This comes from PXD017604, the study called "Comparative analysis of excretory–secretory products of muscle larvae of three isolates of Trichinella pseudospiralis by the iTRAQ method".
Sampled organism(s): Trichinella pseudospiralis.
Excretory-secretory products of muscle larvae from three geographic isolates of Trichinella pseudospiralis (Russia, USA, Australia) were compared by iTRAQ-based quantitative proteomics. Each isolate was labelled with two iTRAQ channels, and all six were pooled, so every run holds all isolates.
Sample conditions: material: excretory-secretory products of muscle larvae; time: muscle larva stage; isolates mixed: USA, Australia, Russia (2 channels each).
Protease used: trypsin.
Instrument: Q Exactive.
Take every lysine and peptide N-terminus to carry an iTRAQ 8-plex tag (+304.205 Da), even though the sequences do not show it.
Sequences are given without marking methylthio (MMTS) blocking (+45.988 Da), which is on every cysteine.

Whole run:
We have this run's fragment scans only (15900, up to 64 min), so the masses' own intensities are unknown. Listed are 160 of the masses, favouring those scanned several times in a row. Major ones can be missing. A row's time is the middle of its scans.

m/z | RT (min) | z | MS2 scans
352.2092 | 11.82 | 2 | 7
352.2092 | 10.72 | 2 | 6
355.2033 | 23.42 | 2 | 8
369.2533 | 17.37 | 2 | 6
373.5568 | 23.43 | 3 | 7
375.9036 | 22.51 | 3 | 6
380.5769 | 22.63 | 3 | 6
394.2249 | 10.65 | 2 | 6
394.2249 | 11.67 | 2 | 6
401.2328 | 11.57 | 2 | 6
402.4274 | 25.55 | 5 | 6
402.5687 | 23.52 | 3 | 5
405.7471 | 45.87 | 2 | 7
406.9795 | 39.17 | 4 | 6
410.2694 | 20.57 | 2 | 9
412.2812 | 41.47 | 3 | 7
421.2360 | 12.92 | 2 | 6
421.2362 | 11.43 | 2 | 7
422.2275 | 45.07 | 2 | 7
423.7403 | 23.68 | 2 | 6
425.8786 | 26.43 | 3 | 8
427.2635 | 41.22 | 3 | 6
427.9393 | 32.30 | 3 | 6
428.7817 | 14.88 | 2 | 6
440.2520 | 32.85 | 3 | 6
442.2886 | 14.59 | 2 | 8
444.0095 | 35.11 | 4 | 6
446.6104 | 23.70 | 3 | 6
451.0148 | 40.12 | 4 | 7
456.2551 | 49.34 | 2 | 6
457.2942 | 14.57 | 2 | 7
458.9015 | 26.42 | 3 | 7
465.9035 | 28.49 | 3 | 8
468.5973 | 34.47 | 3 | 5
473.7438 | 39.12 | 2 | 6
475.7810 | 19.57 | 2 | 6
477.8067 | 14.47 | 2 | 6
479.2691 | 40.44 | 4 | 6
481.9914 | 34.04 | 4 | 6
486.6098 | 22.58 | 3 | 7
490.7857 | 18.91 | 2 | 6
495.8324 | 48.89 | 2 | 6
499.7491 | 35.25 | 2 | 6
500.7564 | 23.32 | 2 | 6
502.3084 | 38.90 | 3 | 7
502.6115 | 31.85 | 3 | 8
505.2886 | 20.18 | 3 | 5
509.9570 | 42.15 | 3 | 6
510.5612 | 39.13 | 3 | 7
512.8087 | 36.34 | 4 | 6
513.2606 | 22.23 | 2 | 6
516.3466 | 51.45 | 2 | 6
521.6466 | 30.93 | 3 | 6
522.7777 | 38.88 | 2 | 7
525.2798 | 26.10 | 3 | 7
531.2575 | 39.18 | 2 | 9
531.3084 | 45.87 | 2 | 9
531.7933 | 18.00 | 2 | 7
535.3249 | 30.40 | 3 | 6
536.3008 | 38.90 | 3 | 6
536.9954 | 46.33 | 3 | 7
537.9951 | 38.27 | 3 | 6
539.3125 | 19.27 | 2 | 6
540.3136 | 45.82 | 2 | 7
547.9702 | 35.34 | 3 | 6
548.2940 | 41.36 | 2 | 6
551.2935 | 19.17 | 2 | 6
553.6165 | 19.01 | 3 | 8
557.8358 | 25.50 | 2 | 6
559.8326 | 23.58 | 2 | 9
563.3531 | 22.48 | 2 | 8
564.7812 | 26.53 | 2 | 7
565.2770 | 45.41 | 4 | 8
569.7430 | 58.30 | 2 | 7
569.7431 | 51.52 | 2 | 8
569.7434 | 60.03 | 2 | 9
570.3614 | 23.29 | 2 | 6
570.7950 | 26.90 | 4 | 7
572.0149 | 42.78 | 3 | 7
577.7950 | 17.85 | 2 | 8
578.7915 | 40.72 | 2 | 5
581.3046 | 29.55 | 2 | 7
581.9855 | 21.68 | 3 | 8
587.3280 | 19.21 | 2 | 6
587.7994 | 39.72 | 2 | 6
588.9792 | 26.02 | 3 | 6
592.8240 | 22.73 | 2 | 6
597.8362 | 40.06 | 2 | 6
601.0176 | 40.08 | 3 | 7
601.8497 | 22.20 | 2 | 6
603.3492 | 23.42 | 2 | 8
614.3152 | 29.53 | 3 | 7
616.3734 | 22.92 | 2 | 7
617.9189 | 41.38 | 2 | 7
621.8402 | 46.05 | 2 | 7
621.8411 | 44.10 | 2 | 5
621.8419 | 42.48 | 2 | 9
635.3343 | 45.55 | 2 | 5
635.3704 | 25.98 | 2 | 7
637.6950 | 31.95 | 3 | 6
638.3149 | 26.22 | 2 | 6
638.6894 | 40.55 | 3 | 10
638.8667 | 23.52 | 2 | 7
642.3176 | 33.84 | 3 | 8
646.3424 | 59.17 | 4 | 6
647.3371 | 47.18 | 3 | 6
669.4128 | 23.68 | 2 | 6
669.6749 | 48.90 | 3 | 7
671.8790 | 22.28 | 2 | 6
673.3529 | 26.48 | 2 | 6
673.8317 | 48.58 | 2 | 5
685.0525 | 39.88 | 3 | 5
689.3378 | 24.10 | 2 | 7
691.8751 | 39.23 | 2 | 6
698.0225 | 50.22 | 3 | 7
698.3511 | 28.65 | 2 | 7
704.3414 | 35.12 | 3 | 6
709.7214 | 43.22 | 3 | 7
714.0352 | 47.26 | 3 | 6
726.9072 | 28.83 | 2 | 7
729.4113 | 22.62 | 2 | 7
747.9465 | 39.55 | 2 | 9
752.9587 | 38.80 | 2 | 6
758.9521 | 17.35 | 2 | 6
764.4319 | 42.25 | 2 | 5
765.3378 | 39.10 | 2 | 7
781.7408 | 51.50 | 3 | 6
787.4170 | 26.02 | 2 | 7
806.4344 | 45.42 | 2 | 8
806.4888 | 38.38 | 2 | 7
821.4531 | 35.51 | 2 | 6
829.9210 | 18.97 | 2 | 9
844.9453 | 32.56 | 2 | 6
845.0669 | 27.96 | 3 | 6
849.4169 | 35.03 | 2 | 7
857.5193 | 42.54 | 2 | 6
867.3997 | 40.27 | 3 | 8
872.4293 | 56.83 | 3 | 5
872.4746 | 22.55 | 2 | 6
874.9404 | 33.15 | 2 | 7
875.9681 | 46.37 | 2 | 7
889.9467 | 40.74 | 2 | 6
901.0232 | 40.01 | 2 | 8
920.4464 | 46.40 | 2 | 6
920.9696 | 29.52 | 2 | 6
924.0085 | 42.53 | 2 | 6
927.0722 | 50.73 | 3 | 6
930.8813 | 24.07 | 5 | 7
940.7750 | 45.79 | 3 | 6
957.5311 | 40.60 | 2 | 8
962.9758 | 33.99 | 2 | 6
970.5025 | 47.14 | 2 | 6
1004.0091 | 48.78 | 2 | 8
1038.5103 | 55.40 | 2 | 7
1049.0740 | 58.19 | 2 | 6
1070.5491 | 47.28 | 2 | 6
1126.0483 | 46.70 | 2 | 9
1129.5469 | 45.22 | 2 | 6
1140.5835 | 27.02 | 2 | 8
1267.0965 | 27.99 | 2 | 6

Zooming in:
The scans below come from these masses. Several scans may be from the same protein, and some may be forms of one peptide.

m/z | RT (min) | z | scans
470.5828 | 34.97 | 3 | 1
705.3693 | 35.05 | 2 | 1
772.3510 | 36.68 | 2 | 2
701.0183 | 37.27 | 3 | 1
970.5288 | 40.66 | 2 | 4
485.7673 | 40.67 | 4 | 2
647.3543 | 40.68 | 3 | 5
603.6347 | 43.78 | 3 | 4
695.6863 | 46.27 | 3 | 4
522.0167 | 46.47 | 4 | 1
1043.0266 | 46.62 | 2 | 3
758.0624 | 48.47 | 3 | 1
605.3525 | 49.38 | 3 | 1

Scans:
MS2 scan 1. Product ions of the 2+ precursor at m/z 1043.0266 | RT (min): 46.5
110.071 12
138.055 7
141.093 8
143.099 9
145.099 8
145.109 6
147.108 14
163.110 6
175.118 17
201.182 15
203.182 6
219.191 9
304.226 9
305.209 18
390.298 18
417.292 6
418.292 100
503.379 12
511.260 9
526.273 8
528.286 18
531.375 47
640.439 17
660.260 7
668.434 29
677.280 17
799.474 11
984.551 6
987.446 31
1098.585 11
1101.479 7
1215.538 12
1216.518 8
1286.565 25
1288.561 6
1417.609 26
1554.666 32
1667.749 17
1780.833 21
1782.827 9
Fragment ions: 110.07 immonium H, 175.12 y1, 305.21 intact tag, 390.30 a1, 418.29 b1, 503.38 a2, 511.26 y5-NH3, 528.29 y5, 531.38 b2, 640.44 a3, 660.26 y6-NH3, 668.43 b3, 677.28 y6, 799.47 b4, 984.55 b6, 987.45 y9, 1098.59 b7, 1101.48 y10, 1215.54 y11, 1286.57 y12, 1417.61 y13, 1554.67 y14, 1667.75 y15
Ranking:
1. LLHMANNPNVCPAANR: firm
Source protein: Uncharacterized protein (T4A_5203, A0A0V1JQJ5)

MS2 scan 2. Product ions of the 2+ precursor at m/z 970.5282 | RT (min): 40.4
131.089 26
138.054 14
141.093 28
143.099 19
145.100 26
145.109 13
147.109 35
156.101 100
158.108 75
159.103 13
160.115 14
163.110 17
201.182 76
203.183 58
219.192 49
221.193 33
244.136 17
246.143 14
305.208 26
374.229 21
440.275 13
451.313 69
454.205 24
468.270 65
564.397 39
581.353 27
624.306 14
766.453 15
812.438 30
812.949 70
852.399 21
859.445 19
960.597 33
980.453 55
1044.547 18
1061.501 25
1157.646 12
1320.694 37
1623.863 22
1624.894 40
Fragment ions: 305.21 intact tag, 451.31 y1, 454.21 b1, 564.40 y2, 624.31 b3, 852.40 b6, 960.60 y6, 980.45 b7
Ranking:
1. CLGGGNQPPTTIK: firm
Source protein: Uncharacterized protein (T4A_5203, A0A0V1JQJ5)

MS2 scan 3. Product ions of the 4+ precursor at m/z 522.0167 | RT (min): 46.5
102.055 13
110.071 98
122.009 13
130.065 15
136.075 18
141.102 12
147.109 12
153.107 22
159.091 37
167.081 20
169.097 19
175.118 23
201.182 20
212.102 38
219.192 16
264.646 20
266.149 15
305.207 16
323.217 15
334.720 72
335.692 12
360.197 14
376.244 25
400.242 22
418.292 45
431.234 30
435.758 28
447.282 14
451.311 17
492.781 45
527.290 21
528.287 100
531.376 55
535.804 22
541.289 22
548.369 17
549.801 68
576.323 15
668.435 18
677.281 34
Same neutral mass as scan 1, in a different charge state and at about the same time. The peaks in common include scan 1's b1, b2, b3, y1, y5 and y6.
Fragment ions: 110.07 immonium H, 141.10 internal PA-CO, 169.10 internal PA, 175.12 y1, 212.10 internal NP, 264.65 y5++, 334.72 b3++, 360.20 y3, 400.24 b4++, 418.29 b1, 431.23 y4, 435.76 b5++, 492.78 b6++, 528.29 y5, 531.38 b2, 541.29 b7-NH3++, 549.80 b7++, 668.44 b3, 677.28 y6
Ranking:
1. LLHMANNPNVCPAANR: firm
Source protein: Uncharacterized protein (T4A_5203, A0A0V1JQJ5)

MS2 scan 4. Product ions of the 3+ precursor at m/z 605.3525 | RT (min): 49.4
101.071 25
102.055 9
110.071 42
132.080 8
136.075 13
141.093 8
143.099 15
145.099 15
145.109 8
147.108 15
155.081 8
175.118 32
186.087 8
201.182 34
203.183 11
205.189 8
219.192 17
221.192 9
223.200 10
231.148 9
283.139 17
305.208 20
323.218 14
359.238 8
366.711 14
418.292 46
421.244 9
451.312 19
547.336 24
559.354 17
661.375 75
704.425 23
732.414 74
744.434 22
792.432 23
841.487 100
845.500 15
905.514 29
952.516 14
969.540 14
Fragment ions: 101.07 immonium Q, 102.06 immonium E, 155.08 internal PG, 175.12 y1, 186.09 internal NA, 283.14 internal QPG, 305.21 intact tag, 359.24 y3, 418.29 b1, 421.24 y8++, 547.34 b2, 559.35 y5, 661.38 b3, 704.43 a4, 732.41 b4, 744.43 y7, 841.49 y8, 845.50 b5, 952.52 y9-NH3, 969.54 y9
Ranking:
1. LENAIQPGQSLIAR: firm
Source protein: Galectin (GAL-1, A0A0V1KBC1)

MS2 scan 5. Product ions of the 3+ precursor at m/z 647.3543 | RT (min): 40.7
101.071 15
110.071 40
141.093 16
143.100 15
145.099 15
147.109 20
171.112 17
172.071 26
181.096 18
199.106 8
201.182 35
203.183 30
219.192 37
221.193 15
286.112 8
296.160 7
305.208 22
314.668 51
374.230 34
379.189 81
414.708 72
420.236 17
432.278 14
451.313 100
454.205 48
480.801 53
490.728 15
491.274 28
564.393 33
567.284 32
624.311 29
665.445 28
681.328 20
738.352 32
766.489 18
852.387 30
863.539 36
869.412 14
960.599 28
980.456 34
The same neutral mass as scan 2, at another charge and at about the same time. The peaks in common include scan 2's b1, b3, b6, b7, y1, y2 and y6.
Fragment ions: 101.07 immonium Q, 171.11 internal LG, 172.07 internal GN, 181.10 internal PT-H2O, 199.11 internal PT, 286.11 internal GGGN, 296.16 internal PPT, 305.21 intact tag, 432.28 y5++, 451.31 y1, 454.21 b1, 480.80 y6++, 564.39 y2, 567.28 b2, 624.31 b3, 665.45 y3, 681.33 b4, 738.35 b5, 766.49 y4, 852.39 b6, 863.54 y5, 960.60 y6, 980.46 b7
Ranking:
1. CLGGGNQPPTTIK: firm
Source protein: Uncharacterized protein (T4A_5203, A0A0V1JQJ5)

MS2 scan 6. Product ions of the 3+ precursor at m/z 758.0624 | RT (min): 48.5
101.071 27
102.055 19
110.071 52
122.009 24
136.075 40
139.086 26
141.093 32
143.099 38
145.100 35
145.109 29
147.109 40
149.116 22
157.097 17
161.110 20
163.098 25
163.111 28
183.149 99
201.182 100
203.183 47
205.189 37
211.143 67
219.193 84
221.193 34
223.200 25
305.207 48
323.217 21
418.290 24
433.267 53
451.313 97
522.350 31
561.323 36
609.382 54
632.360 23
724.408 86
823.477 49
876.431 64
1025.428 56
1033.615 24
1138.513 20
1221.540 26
Fragment ions: 101.07 immonium Q, 102.06 immonium E, 433.27 b1, 451.31 y1, 522.35 y2, 561.32 b2, 609.38 y3, 632.36 b3, 724.41 y4, 823.48 y5, 876.43 b5, 1025.43 b6, 1033.62 y7, 1138.51 b7, 1221.54 b8-H2O
Ranking:
1. QQAEN(+0.98)CLTPIVN(+0.98)SAK: firm
Source protein: Uncharacterized protein (T4A_5203, A0A0V1JQJ5)

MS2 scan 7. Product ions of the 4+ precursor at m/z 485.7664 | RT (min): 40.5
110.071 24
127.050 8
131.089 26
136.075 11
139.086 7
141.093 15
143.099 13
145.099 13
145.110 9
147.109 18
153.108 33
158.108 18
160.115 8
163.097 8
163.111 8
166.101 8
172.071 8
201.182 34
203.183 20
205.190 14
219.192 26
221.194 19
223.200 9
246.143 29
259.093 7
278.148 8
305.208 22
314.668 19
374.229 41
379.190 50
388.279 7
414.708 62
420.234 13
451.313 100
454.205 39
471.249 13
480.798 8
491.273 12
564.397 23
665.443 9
Same neutral mass as scan 5, at another charge and at about the same time. Recurring here: scan 5's b1, y1, y2, y3 and y6++.
Fragment ions: 172.07 internal GGG, 305.21 intact tag, 451.31 y1, 454.21 b1, 480.80 y6++, 564.40 y2, 665.44 y3
Ranking:
1. CLGGGNQPPTTIK: good
Source protein: Uncharacterized protein (T4A_5203, A0A0V1JQJ5)

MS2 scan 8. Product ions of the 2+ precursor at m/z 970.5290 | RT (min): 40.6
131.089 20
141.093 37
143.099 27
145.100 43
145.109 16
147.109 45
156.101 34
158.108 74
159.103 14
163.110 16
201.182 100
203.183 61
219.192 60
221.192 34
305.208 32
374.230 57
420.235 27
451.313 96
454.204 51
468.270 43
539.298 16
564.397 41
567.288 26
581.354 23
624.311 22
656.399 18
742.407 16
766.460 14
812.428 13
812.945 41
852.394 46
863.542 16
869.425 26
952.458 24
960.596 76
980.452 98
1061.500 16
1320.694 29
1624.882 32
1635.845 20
Same precursor as scan 2 and at about the same time. Shared peaks include scan 2's b1, b3, b6, b7, y1, y2 and y6.
Fragment ions: 305.21 intact tag, 451.31 y1, 454.20 b1, 539.30 a2, 564.40 y2, 567.29 b2, 624.31 b3, 852.39 b6, 863.54 y5, 952.46 a7, 960.60 y6, 980.45 b7
Ranking:
1. CLGGGNQPPTTIK: firm
Source protein: Uncharacterized protein (T4A_5203, A0A0V1JQJ5)

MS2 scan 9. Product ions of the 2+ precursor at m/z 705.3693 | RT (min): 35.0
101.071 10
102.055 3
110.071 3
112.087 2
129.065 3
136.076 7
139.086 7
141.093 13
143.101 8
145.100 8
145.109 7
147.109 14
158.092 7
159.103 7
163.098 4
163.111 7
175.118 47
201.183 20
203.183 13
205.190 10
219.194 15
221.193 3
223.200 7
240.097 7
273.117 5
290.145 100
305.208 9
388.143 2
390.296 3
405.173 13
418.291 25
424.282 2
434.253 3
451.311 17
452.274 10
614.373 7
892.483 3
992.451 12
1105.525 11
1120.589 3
Fragment ions: 101.07 immonium Q, 112.09 immonium R-NH3, 158.09 y1-NH3, 175.12 y1, 273.12 y2-NH3, 290.15 y2, 388.14 y3-NH3, 390.30 a1, 405.17 y3, 418.29 b1, 892.48 b5, 992.45 y8, 1120.59 b7
Ranking:
1. ITMQNLN(+0.98)DR: tentative
2. LTMQNLN(+0.98)DR: tentative

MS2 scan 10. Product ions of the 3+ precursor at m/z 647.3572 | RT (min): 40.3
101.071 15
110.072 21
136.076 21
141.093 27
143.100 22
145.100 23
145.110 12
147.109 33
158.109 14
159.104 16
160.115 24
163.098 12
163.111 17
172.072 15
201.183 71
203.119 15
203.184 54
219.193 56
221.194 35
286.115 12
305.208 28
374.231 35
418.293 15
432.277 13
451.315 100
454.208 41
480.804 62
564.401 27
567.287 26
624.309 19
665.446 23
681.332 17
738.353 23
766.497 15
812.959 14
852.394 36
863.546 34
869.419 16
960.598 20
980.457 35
The same neutral mass as scan 8, at another charge and at about the same time. The peaks in common include scan 8's b2, b3, b6, b7, y1, y2, y5 and y6.
Fragment ions: 101.07 immonium Q, 172.07 internal GN, 286.12 internal GGGN, 432.28 y5++, 451.32 y1, 454.21 b1, 480.80 y6++, 564.40 y2, 567.29 b2, 624.31 b3, 665.45 y3, 681.33 b4, 738.35 b5, 766.50 y4, 852.39 b6, 863.55 y5, 960.60 y6, 980.46 b7
Ranking:
1. CLGGGNQPPTTIK: firm
Source protein: Uncharacterized protein (T4A_5203, A0A0V1JQJ5)

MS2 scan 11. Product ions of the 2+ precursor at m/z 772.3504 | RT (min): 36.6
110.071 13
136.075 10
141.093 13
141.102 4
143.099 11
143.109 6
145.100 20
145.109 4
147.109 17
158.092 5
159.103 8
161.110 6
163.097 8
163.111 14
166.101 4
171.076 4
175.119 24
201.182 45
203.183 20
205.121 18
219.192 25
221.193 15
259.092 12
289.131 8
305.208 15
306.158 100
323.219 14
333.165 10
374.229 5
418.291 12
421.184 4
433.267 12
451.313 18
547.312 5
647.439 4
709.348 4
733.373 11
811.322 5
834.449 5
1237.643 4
Fragment ions: 158.09 y1-NH3, 175.12 y1, 289.13 y2-NH3, 306.16 y2, 421.18 y3, 433.27 b1, 547.31 b2, 733.37 b4, 811.32 y6
Ranking:
1. QNADICQN(+0.98)MR: firm
Source protein: Uncharacterized protein (T4A_5203, A0A0V1JQJ5)

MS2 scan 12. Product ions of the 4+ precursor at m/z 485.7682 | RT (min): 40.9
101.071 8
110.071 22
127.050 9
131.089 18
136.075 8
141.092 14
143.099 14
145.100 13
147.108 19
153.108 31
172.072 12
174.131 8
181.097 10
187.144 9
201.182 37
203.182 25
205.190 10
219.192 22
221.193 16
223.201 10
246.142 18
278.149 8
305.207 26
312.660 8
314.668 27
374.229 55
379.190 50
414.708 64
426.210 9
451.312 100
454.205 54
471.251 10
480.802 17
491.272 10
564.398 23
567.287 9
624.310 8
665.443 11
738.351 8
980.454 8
Same neutral mass as scan 8, in a different charge state and at about the same time. Recurring here: scan 8's b1, b2, b3, b7, y1 and y2.
Fragment ions: 101.07 immonium Q, 172.07 internal GGG, 426.21 a1, 451.31 y1, 454.21 b1, 480.80 y6++, 564.40 y2, 567.29 b2, 624.31 b3, 665.44 y3, 738.35 b5, 980.45 b7
Ranking:
1. CLGGGNQPPTTIK: firm
Source protein: Uncharacterized protein (T4A_5203, A0A0V1JQJ5)

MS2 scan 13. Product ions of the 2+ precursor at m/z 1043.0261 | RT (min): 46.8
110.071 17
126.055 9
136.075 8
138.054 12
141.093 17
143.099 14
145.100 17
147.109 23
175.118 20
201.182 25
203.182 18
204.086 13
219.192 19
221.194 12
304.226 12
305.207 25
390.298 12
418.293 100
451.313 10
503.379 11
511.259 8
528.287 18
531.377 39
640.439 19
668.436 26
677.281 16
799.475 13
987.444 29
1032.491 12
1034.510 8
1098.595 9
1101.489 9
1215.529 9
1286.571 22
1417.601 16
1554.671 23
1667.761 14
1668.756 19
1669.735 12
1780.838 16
The same neutral mass as scan 3, at another charge and at about the same time. Shared peaks include that scan's b1, b2, b3, y1, y5 and y6.
Fragment ions: 110.07 immonium H, 175.12 y1, 390.30 a1, 418.29 b1, 503.38 a2, 511.26 y5-NH3, 528.29 y5, 531.38 b2, 640.44 a3, 668.44 b3, 677.28 y6, 799.48 b4, 987.44 y9, 1034.51 precursor-NH3++, 1098.60 b7, 1101.49 y10, 1215.53 y11, 1286.57 y12, 1417.60 y13, 1554.67 y14, 1667.76 y15, 1668.76 y15 isotope
Ranking:
1. LLHMANNPNVCPAANR: firm
Source protein: Uncharacterized protein (T4A_5203, A0A0V1JQJ5)

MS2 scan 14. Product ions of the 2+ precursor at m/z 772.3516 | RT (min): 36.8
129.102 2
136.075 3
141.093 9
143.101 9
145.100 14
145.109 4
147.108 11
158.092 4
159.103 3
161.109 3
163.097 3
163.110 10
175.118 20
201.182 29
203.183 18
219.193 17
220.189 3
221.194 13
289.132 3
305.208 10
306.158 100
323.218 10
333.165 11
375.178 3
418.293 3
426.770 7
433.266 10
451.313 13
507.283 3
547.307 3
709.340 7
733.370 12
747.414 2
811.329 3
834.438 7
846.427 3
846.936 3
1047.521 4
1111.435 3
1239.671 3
Same precursor as scan 11 and at about the same time. The peaks in common include scan 11's b1, b2, b4, y1, y2 and y6.
Fragment ions: 158.09 y1-NH3, 175.12 y1, 289.13 y2-NH3, 306.16 y2, 433.27 b1, 547.31 b2, 733.37 b4, 811.33 y6, 1111.44 y9
Ranking:
1. QNADICQN(+0.98)MR: firm
Source protein: Uncharacterized protein (T4A_5203, A0A0V1JQJ5)

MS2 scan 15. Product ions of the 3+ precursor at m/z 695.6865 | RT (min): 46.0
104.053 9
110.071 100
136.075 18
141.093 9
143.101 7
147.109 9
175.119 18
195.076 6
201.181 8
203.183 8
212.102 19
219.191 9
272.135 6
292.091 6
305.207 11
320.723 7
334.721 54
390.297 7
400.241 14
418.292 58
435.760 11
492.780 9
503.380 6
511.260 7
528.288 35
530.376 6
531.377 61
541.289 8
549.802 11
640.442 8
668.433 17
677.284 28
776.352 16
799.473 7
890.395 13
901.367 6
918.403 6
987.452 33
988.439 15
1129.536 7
Same neutral mass as scan 3, at another charge and at about the same time. The peaks in common include that scan's b3++, b4++, b5++, b6++, b7++, y1, y5 and y6.
Fragment ions: 104.05 immonium M, 110.07 immonium H, 175.12 y1, 212.10 internal NP, 272.14 y2-NH3, 334.72 b3++, 390.30 a1, 400.24 b4++, 418.29 b1, 435.76 b5++, 492.78 b6++, 503.38 a2, 511.26 y5-NH3, 528.29 y5, 531.38 b2, 541.29 b7-NH3++, 549.80 b7++, 640.44 a3, 668.43 b3, 677.28 y6, 776.35 y7, 799.47 b4, 890.40 y8, 987.45 y9
Ranking:
1. LLHMANNPNVCPAANR: firm
Source protein: Uncharacterized protein (T4A_5203, A0A0V1JQJ5)

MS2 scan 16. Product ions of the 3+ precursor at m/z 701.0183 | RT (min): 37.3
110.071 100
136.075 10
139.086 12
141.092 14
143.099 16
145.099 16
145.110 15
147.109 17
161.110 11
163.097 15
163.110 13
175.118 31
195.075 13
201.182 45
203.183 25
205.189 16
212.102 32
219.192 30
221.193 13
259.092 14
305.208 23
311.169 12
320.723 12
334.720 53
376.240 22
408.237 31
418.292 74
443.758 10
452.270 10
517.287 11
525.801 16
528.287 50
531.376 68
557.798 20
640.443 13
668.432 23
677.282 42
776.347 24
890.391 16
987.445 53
Relative to scan 1, the neutral mass is about 15.99 Da heavier. Shared peaks include scan 1's b1, b2, b3, y1, y5, y6 and y9.
Fragment ions: 110.07 immonium H, 175.12 y1, 212.10 internal NP, 305.21 intact tag, 311.17 internal PNV, 334.72 b3++, 408.24 b4++, 418.29 b1, 443.76 b5++, 528.29 y5, 531.38 b2, 557.80 b7++, 640.44 a3, 668.43 b3, 677.28 y6, 776.35 y7, 890.39 y8, 987.45 y9
Ranking:
1. LLHM(+15.99)ANNPNVCPAANR: firm
Source protein: Uncharacterized protein (T4A_5203, A0A0V1JQJ5)

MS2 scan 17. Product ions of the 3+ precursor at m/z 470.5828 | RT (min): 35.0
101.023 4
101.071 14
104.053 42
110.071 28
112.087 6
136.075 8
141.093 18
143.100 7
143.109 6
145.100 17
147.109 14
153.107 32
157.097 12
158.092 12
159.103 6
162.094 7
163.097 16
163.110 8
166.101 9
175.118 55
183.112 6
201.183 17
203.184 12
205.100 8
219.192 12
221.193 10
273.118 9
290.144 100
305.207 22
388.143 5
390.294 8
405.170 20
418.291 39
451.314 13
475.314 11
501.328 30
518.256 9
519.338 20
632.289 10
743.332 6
Fragment ions: 101.07 immonium Q, 104.05 immonium M, 112.09 immonium R-NH3, 158.09 y1-NH3, 175.12 y1, 273.12 y2-NH3, 290.14 y2, 388.14 y3-NH3, 390.29 a1, 405.17 y3, 418.29 b1, 501.33 b2-H2O, 518.26 y4, 519.34 b2, 632.29 y5, 743.33 y6-NH3
Ranking:
1. ITMQNLN(+0.98)DR: tentative
2. LTMQNLN(+0.98)DR: tentative

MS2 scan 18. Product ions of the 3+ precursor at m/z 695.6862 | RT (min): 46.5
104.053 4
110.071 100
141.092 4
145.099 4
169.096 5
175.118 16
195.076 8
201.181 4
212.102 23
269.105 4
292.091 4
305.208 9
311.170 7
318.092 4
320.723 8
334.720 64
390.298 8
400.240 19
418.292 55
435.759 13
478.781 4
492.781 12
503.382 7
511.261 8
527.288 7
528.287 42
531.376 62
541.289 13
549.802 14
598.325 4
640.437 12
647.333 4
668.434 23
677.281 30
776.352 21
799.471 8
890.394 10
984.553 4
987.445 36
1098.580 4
The same neutral mass as scan 13, at another charge and at about the same time. Shared peaks include scan 13's b2, b3, b4, b7, y1, y5, y6 and y9.
Fragment ions: 104.05 immonium M, 110.07 immonium H, 169.10 internal PA, 175.12 y1, 212.10 internal NP, 269.11 internal HM, 305.21 intact tag, 311.17 internal PNV, 318.09 internal CPA, 334.72 b3++, 390.30 a1, 400.24 b4++, 418.29 b1, 435.76 b5++, 492.78 b6++, 503.38 a2, 511.26 y5-NH3, 528.29 y5, 531.38 b2, 541.29 b7-NH3++, 549.80 b7++, 598.33 b8++, 640.44 a3, 668.43 b3, 677.28 y6, 776.35 y7, 799.47 b4, 890.39 y8, 984.55 b6, 987.45 y9, 1098.58 b7
Ranking:
1. LLHMANNPNVCPAANR: firm
Source protein: Uncharacterized protein (T4A_5203, A0A0V1JQJ5)

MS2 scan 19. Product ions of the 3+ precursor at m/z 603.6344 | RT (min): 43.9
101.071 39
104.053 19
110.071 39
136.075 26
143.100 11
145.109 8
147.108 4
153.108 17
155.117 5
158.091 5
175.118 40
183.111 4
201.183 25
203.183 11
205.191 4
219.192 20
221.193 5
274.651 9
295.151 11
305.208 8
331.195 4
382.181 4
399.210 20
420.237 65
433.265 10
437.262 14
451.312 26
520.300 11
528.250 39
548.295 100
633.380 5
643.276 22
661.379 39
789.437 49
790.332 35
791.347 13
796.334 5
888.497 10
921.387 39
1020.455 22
Fragment ions: 101.07 immonium Q, 104.05 immonium M, 110.07 immonium H, 158.09 y1-NH3, 175.12 y1, 295.15 y2-NH3, 382.18 y3-NH3, 399.21 y3, 420.24 b1, 520.30 a2, 528.25 y4, 548.30 b2, 633.38 a3, 643.28 y5, 661.38 b3, 789.44 b4, 888.50 b5, 921.39 y7, 1020.46 y8
Ranking:
1. DQLQVMFDESHR: firm
Source protein: Uncharacterized protein (T4D_4121, A0A0V1FFX3)

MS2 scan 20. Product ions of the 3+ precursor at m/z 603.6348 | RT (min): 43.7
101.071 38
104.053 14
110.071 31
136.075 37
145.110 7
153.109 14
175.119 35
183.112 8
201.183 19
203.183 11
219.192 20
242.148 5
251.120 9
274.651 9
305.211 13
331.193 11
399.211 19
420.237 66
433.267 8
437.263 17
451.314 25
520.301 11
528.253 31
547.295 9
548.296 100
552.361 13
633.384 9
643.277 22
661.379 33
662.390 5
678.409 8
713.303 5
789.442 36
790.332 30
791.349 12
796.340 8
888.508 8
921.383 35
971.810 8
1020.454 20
Same precursor as scan 19 and at about the same time. Shared peaks include that scan's b4, b5, y1, y3, y4, y5, y7 and y8.
Fragment ions: 101.07 immonium Q, 104.05 immonium M, 110.07 immonium H, 175.12 y1, 242.15 internal QL, 305.21 intact tag, 399.21 y3, 420.24 b1, 520.30 a2, 528.25 y4, 548.30 b2, 633.38 a3, 643.28 y5, 661.38 b3, 789.44 b4, 888.51 b5, 921.38 y7, 1020.45 y8
Ranking:
1. DQLQVMFDESHR: firm
Source protein: Uncharacterized protein (T4D_4121, A0A0V1FFX3)

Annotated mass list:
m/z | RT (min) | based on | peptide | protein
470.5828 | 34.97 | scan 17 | ITMQNLN(+0.98)DR (I or L uncertain) | -
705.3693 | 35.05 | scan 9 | ITMQNLN(+0.98)DR (I or L uncertain) | -
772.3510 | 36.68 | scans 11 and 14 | QNADICQN(+0.98)MR | Uncharacterized protein (A0A0V1JQJ5)
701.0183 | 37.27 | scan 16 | LLHM(+15.99)ANNPNVCPAANR | Uncharacterized protein (A0A0V1JQJ5)
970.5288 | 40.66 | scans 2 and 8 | CLGGGNQPPTTIK | Uncharacterized protein (A0A0V1JQJ5)
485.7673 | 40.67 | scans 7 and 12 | CLGGGNQPPTTIK | Uncharacterized protein (A0A0V1JQJ5)
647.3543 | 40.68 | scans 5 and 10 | CLGGGNQPPTTIK | Uncharacterized protein (A0A0V1JQJ5)
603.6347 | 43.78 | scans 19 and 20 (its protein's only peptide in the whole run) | DQLQVMFDESHR | Uncharacterized protein (A0A0V1FFX3) (rests on one peptide)
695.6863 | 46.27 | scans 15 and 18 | LLHMANNPNVCPAANR | Uncharacterized protein (A0A0V1JQJ5)
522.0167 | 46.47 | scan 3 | LLHMANNPNVCPAANR | Uncharacterized protein (A0A0V1JQJ5)
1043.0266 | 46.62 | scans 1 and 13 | LLHMANNPNVCPAANR | Uncharacterized protein (A0A0V1JQJ5)
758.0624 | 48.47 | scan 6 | QQAEN(+0.98)CLTPIVN(+0.98)SAK | Uncharacterized protein (A0A0V1JQJ5)
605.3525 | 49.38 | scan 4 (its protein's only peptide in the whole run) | LENAIQPGQSLIAR | GAL-1 (rests on one peptide)

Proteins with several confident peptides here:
- Scans 1, 2, 3, 5, 6, 7, 8, 10, 11, 12, 13, 14, 15, 16 and 18: 4 peptides of Uncharacterized protein (T4A_5203, A0A0V1JQJ5). These scans cover residues 151-181, 239-251 and 267-276 of its 287 residues.